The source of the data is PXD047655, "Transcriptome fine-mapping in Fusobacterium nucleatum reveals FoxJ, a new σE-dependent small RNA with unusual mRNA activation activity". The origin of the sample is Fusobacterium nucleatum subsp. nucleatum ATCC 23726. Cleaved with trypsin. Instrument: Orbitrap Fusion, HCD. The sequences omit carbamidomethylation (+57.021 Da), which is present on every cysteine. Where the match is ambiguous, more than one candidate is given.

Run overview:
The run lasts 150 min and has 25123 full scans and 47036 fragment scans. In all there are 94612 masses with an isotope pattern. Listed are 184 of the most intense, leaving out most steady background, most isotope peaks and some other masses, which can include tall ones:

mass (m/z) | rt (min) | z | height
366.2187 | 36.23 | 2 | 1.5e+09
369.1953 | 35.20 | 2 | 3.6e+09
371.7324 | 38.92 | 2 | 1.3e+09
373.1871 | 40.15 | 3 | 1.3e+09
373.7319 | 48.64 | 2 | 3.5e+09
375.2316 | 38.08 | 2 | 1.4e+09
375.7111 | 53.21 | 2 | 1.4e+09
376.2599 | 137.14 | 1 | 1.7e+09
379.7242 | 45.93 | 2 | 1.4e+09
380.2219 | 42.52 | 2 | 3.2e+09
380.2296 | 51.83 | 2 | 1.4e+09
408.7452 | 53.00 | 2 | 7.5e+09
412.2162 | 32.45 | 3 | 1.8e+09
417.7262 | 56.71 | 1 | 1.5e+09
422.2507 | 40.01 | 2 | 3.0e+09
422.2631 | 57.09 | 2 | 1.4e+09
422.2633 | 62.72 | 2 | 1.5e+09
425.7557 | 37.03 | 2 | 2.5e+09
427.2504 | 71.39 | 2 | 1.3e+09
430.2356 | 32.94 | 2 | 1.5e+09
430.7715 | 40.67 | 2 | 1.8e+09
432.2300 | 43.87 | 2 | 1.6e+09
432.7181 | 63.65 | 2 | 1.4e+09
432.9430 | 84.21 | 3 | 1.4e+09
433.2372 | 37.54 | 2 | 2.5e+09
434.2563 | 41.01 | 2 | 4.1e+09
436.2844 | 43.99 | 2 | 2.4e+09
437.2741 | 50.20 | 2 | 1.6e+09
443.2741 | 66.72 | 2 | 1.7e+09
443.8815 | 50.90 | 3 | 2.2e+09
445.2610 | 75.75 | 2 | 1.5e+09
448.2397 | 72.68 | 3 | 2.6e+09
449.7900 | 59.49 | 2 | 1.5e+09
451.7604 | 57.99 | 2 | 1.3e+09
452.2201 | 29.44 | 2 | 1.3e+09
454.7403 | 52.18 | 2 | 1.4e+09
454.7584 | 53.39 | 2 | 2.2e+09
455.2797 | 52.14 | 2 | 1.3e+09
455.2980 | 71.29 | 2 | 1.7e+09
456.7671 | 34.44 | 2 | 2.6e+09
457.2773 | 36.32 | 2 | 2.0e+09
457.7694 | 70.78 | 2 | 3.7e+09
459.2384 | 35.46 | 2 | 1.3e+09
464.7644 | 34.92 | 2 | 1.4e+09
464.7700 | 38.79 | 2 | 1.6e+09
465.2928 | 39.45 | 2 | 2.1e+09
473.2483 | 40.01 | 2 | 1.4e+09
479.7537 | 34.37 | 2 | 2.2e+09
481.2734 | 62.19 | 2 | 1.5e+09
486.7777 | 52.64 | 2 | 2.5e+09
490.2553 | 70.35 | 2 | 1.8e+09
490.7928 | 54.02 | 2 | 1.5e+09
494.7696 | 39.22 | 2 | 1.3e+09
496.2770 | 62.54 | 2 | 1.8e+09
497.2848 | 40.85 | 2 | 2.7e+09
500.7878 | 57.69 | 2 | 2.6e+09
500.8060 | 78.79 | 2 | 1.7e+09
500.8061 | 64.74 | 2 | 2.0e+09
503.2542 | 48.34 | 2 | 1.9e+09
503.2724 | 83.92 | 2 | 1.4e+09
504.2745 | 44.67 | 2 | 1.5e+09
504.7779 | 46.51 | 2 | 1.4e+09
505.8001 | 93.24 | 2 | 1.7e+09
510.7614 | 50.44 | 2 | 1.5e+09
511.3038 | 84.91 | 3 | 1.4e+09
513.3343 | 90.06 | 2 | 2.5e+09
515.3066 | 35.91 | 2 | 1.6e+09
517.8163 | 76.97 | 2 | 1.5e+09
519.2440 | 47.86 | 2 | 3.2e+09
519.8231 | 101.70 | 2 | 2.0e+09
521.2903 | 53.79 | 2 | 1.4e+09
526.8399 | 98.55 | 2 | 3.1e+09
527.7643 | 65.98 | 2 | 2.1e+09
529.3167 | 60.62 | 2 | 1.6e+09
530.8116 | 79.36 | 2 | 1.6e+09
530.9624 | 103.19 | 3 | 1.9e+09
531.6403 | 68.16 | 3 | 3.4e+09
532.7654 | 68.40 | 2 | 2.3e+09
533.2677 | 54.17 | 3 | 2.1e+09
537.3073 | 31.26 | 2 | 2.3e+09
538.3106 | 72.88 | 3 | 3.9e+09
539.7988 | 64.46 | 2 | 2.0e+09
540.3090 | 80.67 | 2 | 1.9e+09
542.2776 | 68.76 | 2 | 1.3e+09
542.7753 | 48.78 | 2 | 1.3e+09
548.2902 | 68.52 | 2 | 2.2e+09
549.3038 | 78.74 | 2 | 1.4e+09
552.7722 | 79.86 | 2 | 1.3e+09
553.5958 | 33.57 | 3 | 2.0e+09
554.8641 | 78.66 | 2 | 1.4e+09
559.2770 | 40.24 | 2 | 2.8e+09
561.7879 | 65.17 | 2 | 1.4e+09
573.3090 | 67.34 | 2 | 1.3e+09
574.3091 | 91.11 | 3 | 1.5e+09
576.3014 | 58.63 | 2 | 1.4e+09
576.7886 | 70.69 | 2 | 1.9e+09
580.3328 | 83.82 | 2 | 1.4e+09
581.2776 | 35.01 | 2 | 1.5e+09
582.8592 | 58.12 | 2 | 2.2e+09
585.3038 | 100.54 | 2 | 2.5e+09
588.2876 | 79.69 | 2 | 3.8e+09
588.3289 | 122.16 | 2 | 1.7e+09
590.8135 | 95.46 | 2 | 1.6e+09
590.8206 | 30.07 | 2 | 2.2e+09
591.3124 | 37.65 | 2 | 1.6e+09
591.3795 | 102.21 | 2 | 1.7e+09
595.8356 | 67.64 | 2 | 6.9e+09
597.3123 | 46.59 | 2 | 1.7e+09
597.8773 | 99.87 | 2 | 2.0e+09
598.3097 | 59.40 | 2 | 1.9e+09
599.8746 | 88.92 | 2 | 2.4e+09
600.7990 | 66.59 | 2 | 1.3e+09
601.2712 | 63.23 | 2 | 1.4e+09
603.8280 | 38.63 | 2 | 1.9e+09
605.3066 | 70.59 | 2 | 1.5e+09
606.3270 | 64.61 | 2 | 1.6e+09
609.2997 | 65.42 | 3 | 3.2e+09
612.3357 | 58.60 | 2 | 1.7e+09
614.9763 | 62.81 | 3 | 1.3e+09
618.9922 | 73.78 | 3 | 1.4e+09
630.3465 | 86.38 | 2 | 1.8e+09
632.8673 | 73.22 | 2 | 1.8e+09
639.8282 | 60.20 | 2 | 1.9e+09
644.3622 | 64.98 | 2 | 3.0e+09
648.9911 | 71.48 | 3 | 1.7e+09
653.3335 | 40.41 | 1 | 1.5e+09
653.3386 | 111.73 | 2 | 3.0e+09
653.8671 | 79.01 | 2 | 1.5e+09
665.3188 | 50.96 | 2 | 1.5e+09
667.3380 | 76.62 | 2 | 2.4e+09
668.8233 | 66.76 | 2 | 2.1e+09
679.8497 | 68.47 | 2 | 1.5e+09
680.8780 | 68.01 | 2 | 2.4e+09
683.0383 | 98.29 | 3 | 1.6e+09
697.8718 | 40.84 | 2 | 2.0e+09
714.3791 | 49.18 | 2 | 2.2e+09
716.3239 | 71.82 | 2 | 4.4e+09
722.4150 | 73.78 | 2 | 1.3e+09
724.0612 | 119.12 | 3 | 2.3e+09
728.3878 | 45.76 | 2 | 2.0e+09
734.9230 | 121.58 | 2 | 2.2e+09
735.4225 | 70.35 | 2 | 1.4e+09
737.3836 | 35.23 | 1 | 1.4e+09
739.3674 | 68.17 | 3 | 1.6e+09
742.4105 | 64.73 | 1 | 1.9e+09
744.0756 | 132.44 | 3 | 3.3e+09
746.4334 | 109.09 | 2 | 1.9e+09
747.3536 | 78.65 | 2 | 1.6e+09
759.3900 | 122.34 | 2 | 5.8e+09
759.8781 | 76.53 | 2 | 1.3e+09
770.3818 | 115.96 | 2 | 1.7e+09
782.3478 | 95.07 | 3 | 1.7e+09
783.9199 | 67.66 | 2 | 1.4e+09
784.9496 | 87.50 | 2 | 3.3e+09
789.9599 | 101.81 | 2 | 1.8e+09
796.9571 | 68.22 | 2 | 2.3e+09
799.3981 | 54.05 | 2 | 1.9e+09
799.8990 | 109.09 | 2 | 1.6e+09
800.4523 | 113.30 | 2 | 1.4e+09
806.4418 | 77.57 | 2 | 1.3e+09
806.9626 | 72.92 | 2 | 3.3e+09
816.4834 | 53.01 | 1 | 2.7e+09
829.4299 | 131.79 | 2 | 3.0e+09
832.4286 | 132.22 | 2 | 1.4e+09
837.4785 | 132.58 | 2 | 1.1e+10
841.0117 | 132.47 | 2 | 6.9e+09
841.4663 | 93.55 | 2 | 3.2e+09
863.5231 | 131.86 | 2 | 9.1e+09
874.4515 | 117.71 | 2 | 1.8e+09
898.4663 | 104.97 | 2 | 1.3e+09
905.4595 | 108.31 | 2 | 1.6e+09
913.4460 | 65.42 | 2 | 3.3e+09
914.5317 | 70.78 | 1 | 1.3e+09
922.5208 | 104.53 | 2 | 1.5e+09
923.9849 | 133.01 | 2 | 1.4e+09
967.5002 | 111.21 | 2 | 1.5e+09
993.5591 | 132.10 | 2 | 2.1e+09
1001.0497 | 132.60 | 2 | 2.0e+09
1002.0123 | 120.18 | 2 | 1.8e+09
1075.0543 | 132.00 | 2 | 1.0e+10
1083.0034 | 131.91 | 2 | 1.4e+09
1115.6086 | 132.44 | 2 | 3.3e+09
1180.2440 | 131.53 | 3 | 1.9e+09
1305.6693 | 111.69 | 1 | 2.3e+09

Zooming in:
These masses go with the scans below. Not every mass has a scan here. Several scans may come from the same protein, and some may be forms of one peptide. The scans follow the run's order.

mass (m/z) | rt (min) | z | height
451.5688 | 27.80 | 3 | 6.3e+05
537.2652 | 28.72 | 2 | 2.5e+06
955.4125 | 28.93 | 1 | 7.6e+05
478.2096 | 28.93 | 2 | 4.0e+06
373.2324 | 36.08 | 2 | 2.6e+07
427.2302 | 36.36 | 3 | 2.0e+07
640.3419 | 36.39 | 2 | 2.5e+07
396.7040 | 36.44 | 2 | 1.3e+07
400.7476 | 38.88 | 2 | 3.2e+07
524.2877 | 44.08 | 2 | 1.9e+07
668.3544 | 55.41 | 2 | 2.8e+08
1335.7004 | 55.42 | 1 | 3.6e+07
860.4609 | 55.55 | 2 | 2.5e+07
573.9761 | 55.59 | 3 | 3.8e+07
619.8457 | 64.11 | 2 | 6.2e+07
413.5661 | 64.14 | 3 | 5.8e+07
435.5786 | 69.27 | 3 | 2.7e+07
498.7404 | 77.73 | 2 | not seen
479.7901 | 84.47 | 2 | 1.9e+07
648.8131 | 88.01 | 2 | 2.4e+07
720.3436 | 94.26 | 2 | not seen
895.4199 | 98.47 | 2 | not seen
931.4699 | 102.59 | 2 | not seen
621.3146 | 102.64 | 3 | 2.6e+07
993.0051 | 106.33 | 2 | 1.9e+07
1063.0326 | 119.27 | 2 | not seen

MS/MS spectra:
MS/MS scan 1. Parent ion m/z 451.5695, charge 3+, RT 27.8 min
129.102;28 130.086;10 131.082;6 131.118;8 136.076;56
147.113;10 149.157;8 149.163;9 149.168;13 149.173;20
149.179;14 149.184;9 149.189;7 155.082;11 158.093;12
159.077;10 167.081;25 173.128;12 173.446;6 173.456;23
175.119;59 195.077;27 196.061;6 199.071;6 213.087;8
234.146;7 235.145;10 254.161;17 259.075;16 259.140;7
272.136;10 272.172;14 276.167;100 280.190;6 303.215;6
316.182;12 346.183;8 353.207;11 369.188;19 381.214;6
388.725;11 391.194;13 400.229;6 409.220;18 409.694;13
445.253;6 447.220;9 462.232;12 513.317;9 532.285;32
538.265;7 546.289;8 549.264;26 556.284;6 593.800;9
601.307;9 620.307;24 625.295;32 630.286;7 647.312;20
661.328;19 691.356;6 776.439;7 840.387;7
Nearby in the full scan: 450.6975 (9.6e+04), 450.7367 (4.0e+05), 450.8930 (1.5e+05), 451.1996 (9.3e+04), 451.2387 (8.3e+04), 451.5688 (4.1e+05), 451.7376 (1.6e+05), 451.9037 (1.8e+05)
Ions assigned:
175.12  y1
276.17  y2
391.19  y3
462.23  y4
549.26  y5
620.31  y6
840.39  y8
513.32  b4
158.09  y1-NH3
259.14  y2-NH3
400.23  KRD internal
136.08  immonium Y
Sequence: LKRDGYASADTR [99%]

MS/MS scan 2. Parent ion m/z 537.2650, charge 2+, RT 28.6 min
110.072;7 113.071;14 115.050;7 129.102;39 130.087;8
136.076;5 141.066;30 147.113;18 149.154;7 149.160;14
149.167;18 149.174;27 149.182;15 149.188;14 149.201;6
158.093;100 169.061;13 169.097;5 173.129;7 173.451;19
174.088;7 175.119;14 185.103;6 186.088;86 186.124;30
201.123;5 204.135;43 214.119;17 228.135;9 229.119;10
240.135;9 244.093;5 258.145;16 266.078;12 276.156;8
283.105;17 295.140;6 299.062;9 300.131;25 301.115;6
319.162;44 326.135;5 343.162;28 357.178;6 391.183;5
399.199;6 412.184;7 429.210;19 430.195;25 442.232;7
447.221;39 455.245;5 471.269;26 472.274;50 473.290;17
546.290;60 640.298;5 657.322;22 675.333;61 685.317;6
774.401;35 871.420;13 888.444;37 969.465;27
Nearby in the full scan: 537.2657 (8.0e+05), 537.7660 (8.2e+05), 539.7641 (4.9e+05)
Ions assigned:
147.11  y1
204.14  y2
319.16  y3
447.22  y4
546.29  y5
675.33  y6
774.40  y7
888.44  y8
186.09  b2
300.13  b3
399.20  b4
129.10  y1-H2O
130.09  y1-NH3
186.12  y2-H2O
429.21  y4-H2O
430.20  y4-NH3
657.32  y6-H2O
871.42  y8-NH3
169.06  b2-NH3
283.11  b3-NH3
158.09  a2
201.12  VE-CO internal
214.12  NV internal
228.14  VQ internal
229.12  VE internal
244.09  QD internal
301.12  QDG internal
343.16  NVE internal
357.18  EVQ internal
442.23  NVEV internal
Sequence: NANVEVQDGK [99%]

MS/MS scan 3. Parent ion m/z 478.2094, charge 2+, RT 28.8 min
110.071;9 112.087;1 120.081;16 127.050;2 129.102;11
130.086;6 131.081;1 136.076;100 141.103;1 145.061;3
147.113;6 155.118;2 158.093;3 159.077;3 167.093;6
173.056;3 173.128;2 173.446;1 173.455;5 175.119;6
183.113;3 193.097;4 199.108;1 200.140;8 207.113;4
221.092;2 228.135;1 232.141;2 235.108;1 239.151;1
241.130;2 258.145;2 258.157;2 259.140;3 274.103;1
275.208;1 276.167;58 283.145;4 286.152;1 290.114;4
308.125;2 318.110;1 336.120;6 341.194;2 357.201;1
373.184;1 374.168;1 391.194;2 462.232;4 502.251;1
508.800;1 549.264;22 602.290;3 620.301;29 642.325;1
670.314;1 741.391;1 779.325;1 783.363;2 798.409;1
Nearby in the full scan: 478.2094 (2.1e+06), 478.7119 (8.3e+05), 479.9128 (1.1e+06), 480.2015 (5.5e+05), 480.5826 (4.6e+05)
Relative to scan 1, the neutral mass is about 397.28 Da lighter. Recurring here: scan 1's y1, y2, y3, y4, y5 and y6.
Ions assigned:
175.12  y1
276.17  y2
391.19  y3
462.23  y4
549.26  y5
620.30  y6
783.36  y7
173.06  b2
336.12  b3
158.09  y1-NH3
258.16  y2-H2O
259.14  y2-NH3
373.18  y3-H2O
374.17  y3-NH3
602.29  y6-H2O
318.11  b3-H2O
145.06  a2
308.13  a3
131.08  AS-CO internal
159.08  AS internal
193.10  GY-CO internal
207.11  YA-CO internal
221.09  GY internal
235.11  YA internal
274.10  SAD internal
112.09  immonium R-NH3
136.08  immonium Y
Sequence: DGYASADTR [99%]

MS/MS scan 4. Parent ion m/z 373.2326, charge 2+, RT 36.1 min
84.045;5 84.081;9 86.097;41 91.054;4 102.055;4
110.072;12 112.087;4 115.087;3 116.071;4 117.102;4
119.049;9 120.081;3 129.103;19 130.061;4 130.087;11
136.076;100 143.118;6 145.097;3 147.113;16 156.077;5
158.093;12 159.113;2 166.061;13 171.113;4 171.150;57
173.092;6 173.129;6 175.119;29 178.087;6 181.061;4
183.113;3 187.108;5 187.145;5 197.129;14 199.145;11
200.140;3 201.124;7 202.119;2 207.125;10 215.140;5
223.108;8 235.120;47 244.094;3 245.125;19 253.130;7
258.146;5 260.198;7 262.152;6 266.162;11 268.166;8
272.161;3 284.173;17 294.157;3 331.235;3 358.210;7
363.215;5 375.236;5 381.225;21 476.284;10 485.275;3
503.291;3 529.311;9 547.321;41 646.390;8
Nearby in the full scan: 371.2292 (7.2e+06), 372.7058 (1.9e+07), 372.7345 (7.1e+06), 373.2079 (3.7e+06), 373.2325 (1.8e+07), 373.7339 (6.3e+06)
Ions assigned:
175.12  y1
262.15  y2
375.24  y3
476.28  y4
547.32  y5
646.39  y6
199.15  b2
158.09  y1-NH3
245.13  y2-NH3
358.21  y3-NH3
529.31  y5-H2O
171.15  a2
272.16  VAT internal
86.10  immonium L/I
112.09  immonium R-NH3
Sequence: VVATLSR [99%]

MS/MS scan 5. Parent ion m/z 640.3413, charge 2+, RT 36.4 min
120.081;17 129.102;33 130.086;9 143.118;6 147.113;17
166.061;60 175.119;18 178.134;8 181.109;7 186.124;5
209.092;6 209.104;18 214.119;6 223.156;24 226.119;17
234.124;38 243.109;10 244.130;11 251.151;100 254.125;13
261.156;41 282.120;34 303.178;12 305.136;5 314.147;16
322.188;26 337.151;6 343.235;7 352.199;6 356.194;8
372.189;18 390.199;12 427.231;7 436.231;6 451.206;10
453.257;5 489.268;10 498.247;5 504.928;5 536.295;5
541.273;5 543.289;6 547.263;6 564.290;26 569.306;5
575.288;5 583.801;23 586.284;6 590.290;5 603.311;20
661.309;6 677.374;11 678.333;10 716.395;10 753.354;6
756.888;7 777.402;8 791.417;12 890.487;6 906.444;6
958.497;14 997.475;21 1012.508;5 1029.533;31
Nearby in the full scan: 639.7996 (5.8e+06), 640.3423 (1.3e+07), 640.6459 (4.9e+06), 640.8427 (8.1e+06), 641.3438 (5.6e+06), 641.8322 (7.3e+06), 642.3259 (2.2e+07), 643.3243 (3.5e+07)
Ions assigned:
147.11  y1
261.16  y2
390.20  y3
489.27  y4
603.31  y5
716.40  y6
958.50  y8
1029.53  y9
583.80  y10^2
251.15  b2
322.19  b3
436.23  b4
564.29  b5
677.37  b6
791.42  b7
890.49  b8
129.10  y1-H2O
130.09  y1-NH3
244.13  y2-NH3
372.19  y3-H2O
586.28  y5-NH3
1012.51  y9-NH3
575.29  y10-NH3^2
547.26  b5-NH3
223.16  a2
536.30  a5
181.11  HA-CO internal
186.12  NV-CO internal
209.10  HA internal
214.12  NV internal
243.11  NQ internal
314.15  ANQ internal
356.19  NQI internal
427.23  ANQI internal
451.21  HANQ internal
Sequence: IHANQINVENK [99%]

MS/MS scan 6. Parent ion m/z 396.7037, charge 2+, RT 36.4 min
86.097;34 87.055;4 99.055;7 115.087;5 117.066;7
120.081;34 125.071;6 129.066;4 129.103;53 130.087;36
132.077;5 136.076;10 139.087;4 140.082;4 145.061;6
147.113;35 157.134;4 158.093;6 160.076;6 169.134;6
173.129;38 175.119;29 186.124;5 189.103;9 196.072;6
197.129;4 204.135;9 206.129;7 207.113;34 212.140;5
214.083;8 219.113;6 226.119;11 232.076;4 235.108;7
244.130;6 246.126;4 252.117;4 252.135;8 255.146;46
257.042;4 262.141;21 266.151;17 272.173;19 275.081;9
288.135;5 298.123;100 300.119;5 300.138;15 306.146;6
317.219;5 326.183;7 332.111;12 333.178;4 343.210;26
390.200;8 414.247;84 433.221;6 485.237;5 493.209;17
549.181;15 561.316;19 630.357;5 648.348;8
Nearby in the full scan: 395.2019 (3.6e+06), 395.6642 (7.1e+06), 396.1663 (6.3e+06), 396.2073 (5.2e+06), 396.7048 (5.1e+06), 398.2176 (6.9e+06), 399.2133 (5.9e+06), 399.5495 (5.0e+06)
Ions assigned:
175.12  y1
272.17  y2
343.21  y3
414.25  y4
561.32  y5
648.35  y6
145.06  b2
158.09  y1-NH3
255.15  y2-NH3
326.18  y3-NH3
214.08  b3-H2O
117.07  a2
288.14  SFA-H2O internal
306.15  SFA internal
120.08  immonium F
Sequence: GSSFAAPR [99%]

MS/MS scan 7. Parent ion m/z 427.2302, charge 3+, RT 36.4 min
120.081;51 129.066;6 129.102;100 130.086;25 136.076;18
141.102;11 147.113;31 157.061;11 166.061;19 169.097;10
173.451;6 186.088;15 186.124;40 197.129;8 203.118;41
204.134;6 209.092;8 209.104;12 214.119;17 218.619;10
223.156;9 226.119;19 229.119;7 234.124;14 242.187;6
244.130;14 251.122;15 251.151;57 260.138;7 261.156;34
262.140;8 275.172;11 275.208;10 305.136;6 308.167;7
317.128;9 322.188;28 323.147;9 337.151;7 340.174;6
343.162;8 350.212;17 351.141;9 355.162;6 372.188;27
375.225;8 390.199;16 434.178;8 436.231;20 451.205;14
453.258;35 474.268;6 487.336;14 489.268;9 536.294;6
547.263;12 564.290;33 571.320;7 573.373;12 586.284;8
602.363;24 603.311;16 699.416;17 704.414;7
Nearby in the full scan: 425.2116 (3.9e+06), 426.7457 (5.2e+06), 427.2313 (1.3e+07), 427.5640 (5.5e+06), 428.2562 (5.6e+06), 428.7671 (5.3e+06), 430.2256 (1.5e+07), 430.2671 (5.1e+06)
The same neutral mass as scan 5, in a different charge state and at about the same time. The peaks in common include that scan's b3, b4, b5, y1, y2, y3, y4 and y5.
Ions assigned:
147.11  y1
261.16  y2
390.20  y3
489.27  y4
603.31  y5
251.15  b2
322.19  b3
436.23  b4
218.62  b4^2
564.29  b5
129.10  y1-H2O
130.09  y1-NH3
244.13  y2-NH3
372.19  y3-H2O
586.28  y5-NH3
547.26  b5-NH3
223.16  a2
536.29  a5
323.15  HAN internal
343.16  NVE internal
451.21  HANQ internal
Sequence: IHANQINVENK [99%]

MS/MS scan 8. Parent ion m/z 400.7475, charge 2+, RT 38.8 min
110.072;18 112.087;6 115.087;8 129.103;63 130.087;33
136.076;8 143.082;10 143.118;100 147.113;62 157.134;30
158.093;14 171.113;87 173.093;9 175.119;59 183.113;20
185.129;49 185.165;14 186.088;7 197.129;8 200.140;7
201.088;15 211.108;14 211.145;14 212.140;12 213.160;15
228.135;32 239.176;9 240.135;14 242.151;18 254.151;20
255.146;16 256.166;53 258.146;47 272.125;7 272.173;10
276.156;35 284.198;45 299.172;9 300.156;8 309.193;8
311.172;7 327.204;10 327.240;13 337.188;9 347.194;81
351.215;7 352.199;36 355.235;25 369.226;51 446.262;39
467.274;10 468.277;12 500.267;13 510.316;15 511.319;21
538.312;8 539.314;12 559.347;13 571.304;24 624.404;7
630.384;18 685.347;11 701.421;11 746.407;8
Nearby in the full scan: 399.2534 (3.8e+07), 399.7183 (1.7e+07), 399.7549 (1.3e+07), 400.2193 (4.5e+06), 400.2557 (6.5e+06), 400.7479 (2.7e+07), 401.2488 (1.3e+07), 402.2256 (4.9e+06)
Ions assigned:
147.11  y1
276.16  y2
347.19  y3
446.26  y4
559.35  y5
630.38  y6
701.42  y7
351.22  y7^2
171.11  b2
242.15  b3
355.24  b4
129.10  y1-H2O
130.09  y1-NH3
258.15  y2-H2O
143.12  a2
327.24  a4
256.17  AAL internal
284.20  ALV internal
300.16  VAE internal
Sequence: VAALVAEK [99%]

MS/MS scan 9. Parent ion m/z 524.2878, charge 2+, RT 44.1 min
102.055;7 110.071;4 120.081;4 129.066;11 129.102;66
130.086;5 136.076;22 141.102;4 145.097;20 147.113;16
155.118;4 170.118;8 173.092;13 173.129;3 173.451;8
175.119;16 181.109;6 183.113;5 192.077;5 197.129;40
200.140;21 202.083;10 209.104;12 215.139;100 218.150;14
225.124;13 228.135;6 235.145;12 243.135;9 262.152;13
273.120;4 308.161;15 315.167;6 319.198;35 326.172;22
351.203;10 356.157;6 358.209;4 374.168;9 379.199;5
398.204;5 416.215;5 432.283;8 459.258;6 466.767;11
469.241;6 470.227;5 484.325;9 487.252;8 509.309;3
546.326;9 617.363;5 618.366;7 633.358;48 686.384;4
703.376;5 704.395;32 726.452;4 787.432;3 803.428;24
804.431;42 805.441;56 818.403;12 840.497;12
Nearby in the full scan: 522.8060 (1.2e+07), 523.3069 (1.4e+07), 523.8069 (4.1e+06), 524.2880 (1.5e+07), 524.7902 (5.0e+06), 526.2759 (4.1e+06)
Ions assigned:
147.11  y1
218.15  y2
319.20  y3
432.28  y4
546.33  y5
633.36  y6
704.40  y7
805.44  y8
243.14  b2
129.10  y1-H2O
130.09  y1-NH3
200.14  y2-H2O
686.38  y7-H2O
787.43  y8-H2O
225.12  b2-H2O
326.17  b3-H2O
102.06  a1
215.14  a2
145.10  TA-CO internal
173.09  TA internal
202.08  SN internal
228.14  NI internal
273.12  ASN internal
315.17  SNI internal
374.17  TASN internal
416.22  SNIT internal
Sequence: EITASNITAK [99%]

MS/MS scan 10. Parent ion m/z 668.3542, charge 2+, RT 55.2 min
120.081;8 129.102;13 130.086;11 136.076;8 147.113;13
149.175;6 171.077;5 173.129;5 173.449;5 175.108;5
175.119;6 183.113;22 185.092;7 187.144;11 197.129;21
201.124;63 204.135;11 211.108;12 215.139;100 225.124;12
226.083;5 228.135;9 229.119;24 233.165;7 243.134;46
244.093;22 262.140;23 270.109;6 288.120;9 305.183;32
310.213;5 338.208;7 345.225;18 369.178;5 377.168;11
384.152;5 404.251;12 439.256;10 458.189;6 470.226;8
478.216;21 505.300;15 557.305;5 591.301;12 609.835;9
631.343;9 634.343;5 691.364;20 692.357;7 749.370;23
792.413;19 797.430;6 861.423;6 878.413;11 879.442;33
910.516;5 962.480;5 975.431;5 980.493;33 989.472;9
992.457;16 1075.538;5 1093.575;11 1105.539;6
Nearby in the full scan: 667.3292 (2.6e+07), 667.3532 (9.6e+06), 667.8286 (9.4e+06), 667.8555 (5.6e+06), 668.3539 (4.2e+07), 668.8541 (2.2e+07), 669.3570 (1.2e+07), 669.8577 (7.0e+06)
Ions assigned:
147.11  y1
204.14  y2
305.18  y3
404.25  y4
505.30  y5
634.34  y6
691.36  y7
792.41  y8
879.44  y9
980.49  y10
1093.58  y11
243.13  b2
129.10  y1-H2O
130.09  y1-NH3
962.48  y10-H2O
225.12  b2-H2O
338.21  b3-H2O
439.26  b4-H2O
215.14  a2
173.13  TV-CO internal
183.11  TV-H2O internal
201.12  TV internal
270.11  TGE-H2O internal
288.12  TGE internal
Sequence: ELLTSTGETVTGK [99%]
Further peaks fit a co-eluting peptide: EVINEGTLTDDK/2 at m/z 667.33, with b2 229.12, y2 262.14, y3 377.17, y4 478.22, y5 591.30, y7 749.37, y8 878.41, y9 992.46, y10 1105.54

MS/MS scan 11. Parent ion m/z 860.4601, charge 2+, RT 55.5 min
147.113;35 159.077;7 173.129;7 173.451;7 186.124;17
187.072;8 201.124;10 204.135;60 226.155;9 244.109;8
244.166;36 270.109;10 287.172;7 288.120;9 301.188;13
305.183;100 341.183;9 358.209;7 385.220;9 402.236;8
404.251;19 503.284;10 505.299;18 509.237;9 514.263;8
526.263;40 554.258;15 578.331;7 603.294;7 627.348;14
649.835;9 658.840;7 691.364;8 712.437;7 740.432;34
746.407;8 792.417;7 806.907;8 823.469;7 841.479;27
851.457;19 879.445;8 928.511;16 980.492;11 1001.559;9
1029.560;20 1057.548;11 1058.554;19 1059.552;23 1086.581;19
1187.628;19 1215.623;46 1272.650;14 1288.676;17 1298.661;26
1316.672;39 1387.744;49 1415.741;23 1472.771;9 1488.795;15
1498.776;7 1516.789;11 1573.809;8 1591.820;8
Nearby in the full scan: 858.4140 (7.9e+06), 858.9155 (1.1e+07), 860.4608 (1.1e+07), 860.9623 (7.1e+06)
Relative to scan 10, the neutral mass is about 384.21 Da heavier. The peaks in common include that scan's y2, y3, y4, y5, y7, y8, y9 and y10. Shifted by that mass: scan 10's b2 to 627.35 (b5 here).
Ions assigned:
147.11  y1
204.14  y2
305.18  y3
404.25  y4
505.30  y5
691.36  y7
792.42  y8
879.45  y9
980.49  y10
746.41  y14^2
385.22  b3
514.26  b4
627.35  b5
740.43  b6
841.48  b7
928.51  b8
1029.56  b9
1086.58  b10
1215.62  b11
1316.67  b12
658.84  b12^2
1415.74  b13
1516.79  b14
1573.81  b15
186.12  y2-H2O
287.17  y3-H2O
823.47  b7-H2O
1298.66  b12-H2O
649.84  b12-H2O^2
1498.78  b14-H2O
201.12  a2
712.44  a6
1001.56  a9
1187.63  a11
1288.68  a12
1387.74  a13
1488.80  a14
851.46  precursor-H2O^2
159.08  TG internal
187.07  GE internal
270.11  TGE-H2O internal
288.12  TGE internal
Sequence: VERELLTSTGETVTGK [99%]

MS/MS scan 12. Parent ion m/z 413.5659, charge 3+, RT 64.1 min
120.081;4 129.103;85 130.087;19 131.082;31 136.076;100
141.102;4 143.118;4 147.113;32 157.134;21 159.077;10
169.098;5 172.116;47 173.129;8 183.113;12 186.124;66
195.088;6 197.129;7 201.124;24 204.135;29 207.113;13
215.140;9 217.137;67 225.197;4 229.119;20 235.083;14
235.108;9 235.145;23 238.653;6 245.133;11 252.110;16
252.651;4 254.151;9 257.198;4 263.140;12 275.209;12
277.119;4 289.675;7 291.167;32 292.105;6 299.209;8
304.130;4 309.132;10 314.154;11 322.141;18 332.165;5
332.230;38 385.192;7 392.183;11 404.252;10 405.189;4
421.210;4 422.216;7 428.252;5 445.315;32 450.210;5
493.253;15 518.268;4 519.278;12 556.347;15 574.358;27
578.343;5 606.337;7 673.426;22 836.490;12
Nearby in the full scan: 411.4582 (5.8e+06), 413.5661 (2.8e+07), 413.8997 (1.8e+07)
Ions assigned:
147.11  y1
275.21  y2
332.23  y3
445.32  y4
574.36  y5
673.43  y6
836.49  y7
245.13  b2
332.17  b3
129.10  y1-H2O
130.09  y1-NH3
257.20  y2-H2O
556.35  y5-H2O
314.15  b3-H2O
385.19  b4-H2O
217.14  a2
299.21  IGK internal
304.13  SAY-H2O internal
322.14  SAY internal
392.18  YVE internal
421.21  SAYV internal
428.25  EIGK internal
136.08  immonium Y
Sequence: MLSAYVEIGKK [50%]; MLSAYVELGKK [50%]
The sequence fits with Ile and with Leu.
Further peaks fit a co-eluting peptide: AINHGLIDLSGK/3 at m/z 413.24, with y2 204.14, y3 291.17, y4 404.25, b5 493.25, y5 519.28, b6 606.34

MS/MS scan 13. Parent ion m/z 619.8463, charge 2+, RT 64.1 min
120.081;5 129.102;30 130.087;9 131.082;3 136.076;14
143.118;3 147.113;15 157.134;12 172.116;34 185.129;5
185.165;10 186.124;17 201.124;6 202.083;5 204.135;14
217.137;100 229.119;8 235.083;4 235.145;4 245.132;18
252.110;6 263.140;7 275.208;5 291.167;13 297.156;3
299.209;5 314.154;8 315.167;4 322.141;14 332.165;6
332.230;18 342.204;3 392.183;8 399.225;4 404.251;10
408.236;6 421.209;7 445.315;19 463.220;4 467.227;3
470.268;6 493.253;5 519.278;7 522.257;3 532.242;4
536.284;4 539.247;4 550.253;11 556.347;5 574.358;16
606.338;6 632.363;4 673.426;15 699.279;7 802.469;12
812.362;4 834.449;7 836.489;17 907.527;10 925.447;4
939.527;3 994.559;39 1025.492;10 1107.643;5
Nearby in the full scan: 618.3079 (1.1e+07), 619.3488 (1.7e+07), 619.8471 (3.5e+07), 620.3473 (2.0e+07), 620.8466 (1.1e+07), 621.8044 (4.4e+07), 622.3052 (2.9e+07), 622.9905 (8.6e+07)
Ions assigned:
147.11  y1
275.21  y2
332.23  y3
445.32  y4
574.36  y5
673.43  y6
836.49  y7
907.53  y8
994.56  y9
1107.64  y10
245.13  b2
332.17  b3
129.10  y1-H2O
130.09  y1-NH3
556.35  y5-H2O
314.15  b3-H2O
217.14  a2
186.12  GK internal
201.12  LS internal
229.12  VE internal
235.15  YV-CO internal
263.14  YV internal
299.21  IGK internal
322.14  SAY internal
342.20  VEI internal
392.18  YVE internal
399.23  VEIG internal
421.21  SAYV internal
463.22  AYVE internal
136.08  immonium Y
Sequence: MLSAYVEIGKK [50%]; MLSAYVELGKK [50%]
The sequence fits with Ile and with Leu.
Further peaks fit a co-eluting peptide: AINHGLIDLSGK/2 at m/z 619.35, with b2 185.13, y2 204.14, y3 291.17, y4 404.25, b5 493.25, y5 519.28, b6 606.34, y6 632.36, y8 802.47, b8 834.45, y9 939.53

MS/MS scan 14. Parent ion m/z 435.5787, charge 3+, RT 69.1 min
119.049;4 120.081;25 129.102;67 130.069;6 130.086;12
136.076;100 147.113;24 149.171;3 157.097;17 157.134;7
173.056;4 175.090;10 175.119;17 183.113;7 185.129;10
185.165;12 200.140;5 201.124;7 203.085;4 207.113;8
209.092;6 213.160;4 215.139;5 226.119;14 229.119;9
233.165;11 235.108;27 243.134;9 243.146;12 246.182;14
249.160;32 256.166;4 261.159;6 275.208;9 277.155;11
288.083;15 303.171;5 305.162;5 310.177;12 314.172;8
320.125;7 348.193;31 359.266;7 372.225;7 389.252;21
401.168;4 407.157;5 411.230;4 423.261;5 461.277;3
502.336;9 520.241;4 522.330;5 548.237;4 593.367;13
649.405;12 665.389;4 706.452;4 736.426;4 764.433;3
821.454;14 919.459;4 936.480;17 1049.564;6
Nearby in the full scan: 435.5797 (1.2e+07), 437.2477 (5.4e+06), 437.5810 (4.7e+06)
Ions assigned:
147.11  y1
275.21  y2
389.25  y3
502.34  y4
649.41  y5
764.43  y6
821.45  y7
411.23  y7^2
936.48  y8
1049.56  y9
157.10  b2
256.17  b3
130.09  y1-NH3
372.23  y3-NH3
919.46  y8-NH3
129.10  a2
288.08  DGD internal
320.13  GDF internal
401.17  LDGD internal
120.08  immonium F
Sequence: VGVLDGDFINKK [99%]

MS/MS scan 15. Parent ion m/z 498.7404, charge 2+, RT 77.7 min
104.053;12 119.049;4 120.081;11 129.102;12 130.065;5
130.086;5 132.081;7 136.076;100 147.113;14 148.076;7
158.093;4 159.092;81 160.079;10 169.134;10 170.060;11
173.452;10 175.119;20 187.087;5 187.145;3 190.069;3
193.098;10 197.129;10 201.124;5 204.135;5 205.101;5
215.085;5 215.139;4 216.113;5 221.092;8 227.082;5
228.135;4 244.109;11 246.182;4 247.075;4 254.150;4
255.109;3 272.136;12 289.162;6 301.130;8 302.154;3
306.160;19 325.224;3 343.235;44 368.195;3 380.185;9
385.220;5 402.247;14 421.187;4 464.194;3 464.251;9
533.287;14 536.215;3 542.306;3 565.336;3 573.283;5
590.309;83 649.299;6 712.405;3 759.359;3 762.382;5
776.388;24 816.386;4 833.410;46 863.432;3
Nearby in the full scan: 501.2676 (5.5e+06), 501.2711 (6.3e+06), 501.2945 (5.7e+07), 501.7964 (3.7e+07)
Ions assigned:
175.12  y1
289.16  y2
402.25  y3
533.29  y4
590.31  y5
776.39  y6
833.41  y7
221.09  b2
464.19  b4
158.09  y1-NH3
272.14  y2-NH3
385.22  y3-NH3
573.28  y5-NH3
759.36  y6-NH3
380.19  y6-NH3^2
816.39  y7-NH3
193.10  a2
216.11  GW-CO internal
228.14  LN internal
244.11  GW internal
301.13  GWG internal
302.15  GML internal
104.05  immonium M
136.08  immonium Y
159.09  immonium W
Sequence: YGWGMLNR [99%]
Further peaks fit a co-eluting peptide: MTLLDDMR/2 at m/z 497.74, with y2 306.16, y3 421.19, y4 536.22, y5 649.30, y6 762.38, y7 863.43

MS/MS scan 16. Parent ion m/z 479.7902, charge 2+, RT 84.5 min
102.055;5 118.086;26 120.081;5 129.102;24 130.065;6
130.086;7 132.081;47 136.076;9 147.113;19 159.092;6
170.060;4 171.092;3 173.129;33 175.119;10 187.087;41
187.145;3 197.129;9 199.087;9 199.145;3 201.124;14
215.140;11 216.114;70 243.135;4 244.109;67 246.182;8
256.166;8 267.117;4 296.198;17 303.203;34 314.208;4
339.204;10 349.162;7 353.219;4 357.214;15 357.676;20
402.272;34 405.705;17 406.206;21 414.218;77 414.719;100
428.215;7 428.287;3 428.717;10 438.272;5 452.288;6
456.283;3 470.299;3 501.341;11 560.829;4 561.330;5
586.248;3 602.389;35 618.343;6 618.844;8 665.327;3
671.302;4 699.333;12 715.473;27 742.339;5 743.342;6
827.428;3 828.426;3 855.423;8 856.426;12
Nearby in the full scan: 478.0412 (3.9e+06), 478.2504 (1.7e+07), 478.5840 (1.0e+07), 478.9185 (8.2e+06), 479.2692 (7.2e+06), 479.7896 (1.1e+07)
Ions assigned:
147.11  y1
246.18  y2
303.20  y3
402.27  y4
501.34  y5
602.39  y6
715.47  y7
244.11  b2
129.10  y1-H2O
130.09  y1-NH3
216.11  a2
256.17  VVG internal
296.20  ITV-H2O internal
314.21  ITV internal
357.21  TVVG internal
159.09  immonium W
Sequence: GWITVVGVK [99%]

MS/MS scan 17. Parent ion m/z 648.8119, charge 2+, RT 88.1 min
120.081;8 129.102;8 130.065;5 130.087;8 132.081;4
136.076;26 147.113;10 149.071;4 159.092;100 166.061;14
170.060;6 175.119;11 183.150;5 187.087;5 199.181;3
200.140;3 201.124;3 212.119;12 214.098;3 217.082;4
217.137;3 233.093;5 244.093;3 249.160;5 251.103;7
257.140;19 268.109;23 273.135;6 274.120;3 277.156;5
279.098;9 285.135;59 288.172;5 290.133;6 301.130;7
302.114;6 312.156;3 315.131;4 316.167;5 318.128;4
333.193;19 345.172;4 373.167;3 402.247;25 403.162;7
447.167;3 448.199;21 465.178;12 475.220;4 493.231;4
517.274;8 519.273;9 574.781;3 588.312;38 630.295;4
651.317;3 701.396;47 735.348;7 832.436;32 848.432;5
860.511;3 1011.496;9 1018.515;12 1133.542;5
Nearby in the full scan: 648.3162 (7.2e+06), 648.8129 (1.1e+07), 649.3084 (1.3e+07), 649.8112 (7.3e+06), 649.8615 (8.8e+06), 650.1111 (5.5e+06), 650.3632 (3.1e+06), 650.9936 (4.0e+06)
Ions assigned:
175.12  y1
402.25  y3
517.27  y4
588.31  y5
701.40  y6
832.44  y7
1018.52  y8
1133.54  y9
279.10  b2
465.18  b3
447.17  b3-H2O
251.10  a2
244.09  DQ internal
274.12  DW-CO internal
290.13  WM-CO internal
302.11  DW internal
315.13  ADQ internal
318.13  WM internal
136.08  immonium Y
159.09  immonium W
Sequence: YDWMIADQVR [90%]

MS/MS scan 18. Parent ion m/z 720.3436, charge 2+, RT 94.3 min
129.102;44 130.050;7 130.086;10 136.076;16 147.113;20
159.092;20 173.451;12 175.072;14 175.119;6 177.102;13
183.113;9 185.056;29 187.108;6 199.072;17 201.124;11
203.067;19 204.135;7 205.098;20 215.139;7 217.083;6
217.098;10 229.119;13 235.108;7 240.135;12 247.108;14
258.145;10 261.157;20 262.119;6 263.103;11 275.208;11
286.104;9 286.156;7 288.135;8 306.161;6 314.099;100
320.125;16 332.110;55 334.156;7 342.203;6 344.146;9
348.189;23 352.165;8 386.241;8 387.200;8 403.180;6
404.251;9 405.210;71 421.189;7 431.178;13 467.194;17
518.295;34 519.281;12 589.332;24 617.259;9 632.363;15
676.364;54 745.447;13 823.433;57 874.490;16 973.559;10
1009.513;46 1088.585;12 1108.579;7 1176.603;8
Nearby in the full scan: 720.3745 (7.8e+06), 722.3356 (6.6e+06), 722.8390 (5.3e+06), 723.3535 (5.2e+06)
Ions assigned:
147.11  y1
204.14  y2
261.16  y3
348.19  y4
405.21  y5
518.30  y6
589.33  y7
676.36  y8
823.43  y9
1009.51  y10
1108.58  y11
203.07  b2
332.11  b3
431.18  b4
617.26  b5
129.10  y1-H2O
130.09  y1-NH3
187.11  y2-NH3
387.20  y5-H2O
185.06  b2-H2O
314.10  b3-H2O
175.07  a2
403.18  a4
199.07  SE-H2O internal
201.12  EV-CO internal
217.08  SE internal
217.10  FS-H2O internal
229.12  EV internal
235.11  FS internal
240.14  IGS-H2O internal
258.15  IGS internal
286.16  VW internal
306.16  WF-CO internal
334.16  WF internal
421.19  WFS internal
159.09  immonium W
Sequence: DSEVWFSAIGSGGK [99%]
Further peaks fit a co-eluting peptide: FGFDVEILDEKK/2 at m/z 720.38, with b2 205.10, y2 275.21, b3 352.17, y3 404.25, b4 467.19, y4 519.28, y5 632.36, y6 745.45, y7 874.49, y8 973.56, y9 1088.59

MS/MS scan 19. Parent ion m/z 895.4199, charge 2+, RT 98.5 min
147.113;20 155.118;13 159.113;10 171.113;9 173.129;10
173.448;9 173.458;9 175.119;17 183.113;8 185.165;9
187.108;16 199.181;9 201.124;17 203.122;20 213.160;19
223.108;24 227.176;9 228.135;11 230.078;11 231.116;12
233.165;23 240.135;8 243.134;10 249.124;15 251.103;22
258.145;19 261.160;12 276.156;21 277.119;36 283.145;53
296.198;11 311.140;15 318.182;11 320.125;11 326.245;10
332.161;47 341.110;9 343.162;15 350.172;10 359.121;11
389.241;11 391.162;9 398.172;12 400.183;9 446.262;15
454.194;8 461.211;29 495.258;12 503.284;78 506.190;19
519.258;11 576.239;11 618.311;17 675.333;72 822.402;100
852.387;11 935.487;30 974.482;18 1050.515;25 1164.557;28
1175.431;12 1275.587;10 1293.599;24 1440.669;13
Ions assigned:
147.11  y1
276.16  y2
389.24  y3
446.26  y4
503.28  y5
618.31  y6
675.33  y7
822.40  y8
935.49  y9
1050.52  y10
1164.56  y11
1293.60  y12
1440.67  y13
187.11  b2
350.17  b3
258.15  y2-H2O
1275.59  y12-H2O
332.16  b3-H2O
159.11  a2
171.11  GL internal
223.11  SY-CO internal
228.14  GGL internal
230.08  ND internal
233.17  IF-CO internal
243.13  LE internal
249.12  FE-CO internal
251.10  SY internal
261.16  IF internal
277.12  FE internal
283.15  YF-CO internal
311.14  YF internal
318.18  IFG internal
320.13  FGD internal
341.11  END-H2O internal
343.16  NDI internal
359.12  END internal
391.16  FEN internal
398.17  SYF internal
506.19  FEND internal
Sequence: VSYFENDIFGDGGLEK [99%]

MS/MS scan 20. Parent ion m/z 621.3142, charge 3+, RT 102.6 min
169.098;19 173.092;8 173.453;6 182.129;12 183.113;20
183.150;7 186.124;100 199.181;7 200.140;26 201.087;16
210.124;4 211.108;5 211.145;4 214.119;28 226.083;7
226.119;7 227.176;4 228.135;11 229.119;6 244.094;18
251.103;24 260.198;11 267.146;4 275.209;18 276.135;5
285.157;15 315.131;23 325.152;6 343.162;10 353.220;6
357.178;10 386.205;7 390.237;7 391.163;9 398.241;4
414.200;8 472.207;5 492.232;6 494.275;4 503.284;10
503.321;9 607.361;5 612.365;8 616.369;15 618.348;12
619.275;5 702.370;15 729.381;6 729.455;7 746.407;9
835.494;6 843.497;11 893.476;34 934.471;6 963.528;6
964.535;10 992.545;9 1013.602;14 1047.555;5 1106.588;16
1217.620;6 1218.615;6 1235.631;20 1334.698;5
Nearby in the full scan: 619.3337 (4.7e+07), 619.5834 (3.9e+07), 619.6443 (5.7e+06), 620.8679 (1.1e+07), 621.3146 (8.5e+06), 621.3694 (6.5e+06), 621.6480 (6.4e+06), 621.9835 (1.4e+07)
Ions assigned:
275.21  y2
390.24  y3
503.32  y4
618.35  y5
746.41  y6
893.48  y7
992.55  y8
1106.59  y9
1235.63  y10
1334.70  y11
214.12  b2
285.16  b3
414.20  b4
729.38  y6-NH3
1217.62  y10-H2O
1218.62  y10-NH3
267.15  b3-H2O
186.12  a2
386.21  a4
173.09  AE-CO internal
201.09  AE internal
211.11  VE-H2O internal
226.08  EN-H2O internal
229.12  VE internal
244.09  EN internal
276.14  FQ internal
315.13  AEN internal
325.15  ENV-H2O internal
343.16  ENV internal
357.18  QDL internal
391.16  FQD internal
472.21  ENVE internal
Sequence: NVAENVENVFQDLDKK [99%]
Further peaks fit a co-eluting peptide: KFLPDEFGIIPITDEK/3 at m/z 621.34, with y4 492.23, y6 702.37, b8 934.47, b9 1047.56

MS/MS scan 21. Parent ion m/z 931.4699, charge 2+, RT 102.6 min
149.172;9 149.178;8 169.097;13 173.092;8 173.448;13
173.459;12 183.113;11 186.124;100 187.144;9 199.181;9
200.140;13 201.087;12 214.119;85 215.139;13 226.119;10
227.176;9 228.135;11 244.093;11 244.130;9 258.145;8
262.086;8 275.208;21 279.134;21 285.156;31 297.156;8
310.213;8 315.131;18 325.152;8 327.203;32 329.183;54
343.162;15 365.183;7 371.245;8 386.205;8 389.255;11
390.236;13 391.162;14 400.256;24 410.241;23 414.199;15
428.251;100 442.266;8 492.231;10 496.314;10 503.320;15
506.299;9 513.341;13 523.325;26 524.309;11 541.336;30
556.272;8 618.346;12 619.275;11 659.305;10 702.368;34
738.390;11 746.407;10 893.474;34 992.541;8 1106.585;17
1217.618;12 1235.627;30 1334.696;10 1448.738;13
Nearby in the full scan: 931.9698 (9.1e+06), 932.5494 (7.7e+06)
The same neutral mass as scan 20, in a different charge state and at about the same time. Recurring here: that scan's y4, y5, y6, y7, y8, y9, y10 and y11.
Ions assigned:
275.21  y2
390.24  y3
503.32  y4
618.35  y5
746.41  y6
893.47  y7
992.54  y8
1106.59  y9
1235.63  y10
1334.70  y11
1448.74  y12
214.12  b2
285.16  b3
414.20  b4
1217.62  y10-H2O
186.12  a2
386.21  a4
315.13  AEN internal
325.15  ENV-H2O internal
343.16  ENV internal
391.16  FQD internal
Sequence: NVAENVENVFQDLDKK [99%]

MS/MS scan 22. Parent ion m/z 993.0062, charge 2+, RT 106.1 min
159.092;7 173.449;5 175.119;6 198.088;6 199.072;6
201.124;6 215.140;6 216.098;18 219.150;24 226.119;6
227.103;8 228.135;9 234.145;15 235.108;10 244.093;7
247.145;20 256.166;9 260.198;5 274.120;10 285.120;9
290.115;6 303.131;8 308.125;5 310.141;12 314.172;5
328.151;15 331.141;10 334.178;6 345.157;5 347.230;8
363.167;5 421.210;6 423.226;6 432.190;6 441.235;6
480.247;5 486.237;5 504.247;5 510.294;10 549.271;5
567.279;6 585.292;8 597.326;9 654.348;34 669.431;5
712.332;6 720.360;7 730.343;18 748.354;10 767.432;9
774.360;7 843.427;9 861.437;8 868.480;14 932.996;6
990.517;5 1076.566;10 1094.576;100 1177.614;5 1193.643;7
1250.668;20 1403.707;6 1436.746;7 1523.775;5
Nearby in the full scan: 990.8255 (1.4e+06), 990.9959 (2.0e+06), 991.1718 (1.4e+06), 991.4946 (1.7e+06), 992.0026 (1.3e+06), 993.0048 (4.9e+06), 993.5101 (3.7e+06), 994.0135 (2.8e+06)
Ions assigned:
234.15  y2
347.23  y3
510.29  y4
597.33  y5
654.35  y6
767.43  y7
868.48  y8
1094.58  y10
1193.64  y11
1250.67  y12
1436.75  y13
1523.78  y14
247.15  b2
334.18  b3
549.27  b5
1076.57  y10-H2O
774.36  b7-H2O
219.15  a2
198.09  SQ-H2O internal
201.12  IS internal
215.14  TI internal
216.10  SQ internal
227.10  PE internal
235.11  FS internal
274.12  SW internal
285.12  SQS-H2O internal
290.12  GSY-H2O internal
303.13  SQS internal
308.13  GSY internal
310.14  PET-H2O internal
328.15  PET internal
331.14  SWG internal
345.16  FSQ-H2O internal
363.17  FSQ internal
421.21  IGSY internal
441.24  PETI internal
585.29  PETIGS internal
159.09  immonium W
Sequence: VFSQSWGVPETIGSYISK [99%]

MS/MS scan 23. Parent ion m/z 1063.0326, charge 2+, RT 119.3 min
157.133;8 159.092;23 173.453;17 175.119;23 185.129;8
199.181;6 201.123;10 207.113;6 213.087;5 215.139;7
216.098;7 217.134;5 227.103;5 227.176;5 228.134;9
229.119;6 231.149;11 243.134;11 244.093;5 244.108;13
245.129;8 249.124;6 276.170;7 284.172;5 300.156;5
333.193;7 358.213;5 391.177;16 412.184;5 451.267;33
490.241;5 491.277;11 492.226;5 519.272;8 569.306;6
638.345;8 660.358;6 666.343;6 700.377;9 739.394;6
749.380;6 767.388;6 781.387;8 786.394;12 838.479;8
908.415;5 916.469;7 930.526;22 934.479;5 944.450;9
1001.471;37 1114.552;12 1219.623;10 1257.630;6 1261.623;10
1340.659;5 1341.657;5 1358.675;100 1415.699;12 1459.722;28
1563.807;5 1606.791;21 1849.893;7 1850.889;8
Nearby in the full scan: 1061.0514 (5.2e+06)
Ions assigned:
175.12  y1
451.27  y3
781.39  y6
944.45  y7
1001.47  y8
1114.55  y9
1261.62  y10
1358.68  y11
1459.72  y12
1606.79  y13
1849.89  y15
276.17  b2
333.19  b3
519.27  b4
666.34  b5
767.39  b6
1340.66  y11-H2O
1341.66  y11-NH3
749.38  b6-H2O
491.28  a4
638.35  a5
739.39  a6
216.10  SQ internal
217.13  PF-CO internal
244.09  QD internal
244.11  GW internal
245.13  PF internal
249.12  FT internal
358.21  PFI internal
391.18  FGW internal
492.23  GWFT internal
159.09  immonium W
1850.89  y15 iso1
Sequence: KFGWFTPFIGYSQDYLR [99%]

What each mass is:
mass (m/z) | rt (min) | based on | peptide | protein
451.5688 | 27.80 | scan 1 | LKRDGYASADTR | Serine protease (Q8R6D6)
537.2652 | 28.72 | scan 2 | NANVEVQDGK | a variant or close relative of Serine protease (Q8R6D6)
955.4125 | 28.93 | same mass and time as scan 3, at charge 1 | DGYASADTR | Serine protease (Q8R6D6)
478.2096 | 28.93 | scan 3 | DGYASADTR | Serine protease (Q8R6D6)
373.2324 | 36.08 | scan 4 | VVATLSR | Serine protease (Q8R6D6)
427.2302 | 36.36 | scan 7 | IHANQINVENK | Serine protease (Q8R6D6)
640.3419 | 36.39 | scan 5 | IHANQINVENK | Serine protease (Q8R6D6)
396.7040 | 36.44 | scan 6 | GSSFAAPR | Serine protease (Q8R6D6)
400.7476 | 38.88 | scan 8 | VAALVAEK | Serine protease (Q8R6D6)
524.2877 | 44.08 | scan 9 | EITASNITAK | Serine protease (Q8R6D6)
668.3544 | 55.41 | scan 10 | ELLTSTGETVTGK | Serine protease (Q8R6D6)
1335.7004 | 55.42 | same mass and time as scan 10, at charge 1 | ELLTSTGETVTGK | Serine protease (Q8R6D6)
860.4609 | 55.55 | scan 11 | VERELLTSTGETVTGK | Serine protease (Q8R6D6)
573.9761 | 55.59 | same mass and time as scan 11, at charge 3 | VERELLTSTGETVTGK | Serine protease (Q8R6D6)
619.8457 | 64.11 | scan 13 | MLSAYVEIGKK (I or L uncertain) | Serine protease (Q8R6D6)
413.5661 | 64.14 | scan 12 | MLSAYVEIGKK (I or L uncertain) | Serine protease (Q8R6D6)
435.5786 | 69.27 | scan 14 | VGVLDGDFINKK | Serine protease (Q8R6D6)
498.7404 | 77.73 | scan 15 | YGWGMLNR | Serine protease (Q8R6D6)
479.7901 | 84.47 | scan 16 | GWITVVGVK | Serine protease (Q8R6D6)
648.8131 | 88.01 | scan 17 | YDWMIADQVR | a variant or close relative of Serine protease (Q8R6D6)
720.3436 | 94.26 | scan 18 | DSEVWFSAIGSGGK | Serine protease (Q8R6D6)
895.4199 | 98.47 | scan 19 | VSYFENDIFGDGGLEK | Serine protease (Q8R6D6)
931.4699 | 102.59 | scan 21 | NVAENVENVFQDLDKK | Serine protease (Q8R6D6)
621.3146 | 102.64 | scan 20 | NVAENVENVFQDLDKK | Serine protease (Q8R6D6)
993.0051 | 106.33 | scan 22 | VFSQSWGVPETIGSYISK | Serine protease (Q8R6D6)
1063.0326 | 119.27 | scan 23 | KFGWFTPFIGYSQDYLR | Serine protease (Q8R6D6)

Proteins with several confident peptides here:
- Scans 1, 2, 3, 4, 5, 6, 7, 8, 9, 10, 11, 12, 13, 14, 15, 16, 17, 18, 19, 20, 21, 22 and 23: 20 peptides of Serine protease (FN1950, Q8R6D6) or of its close relatives.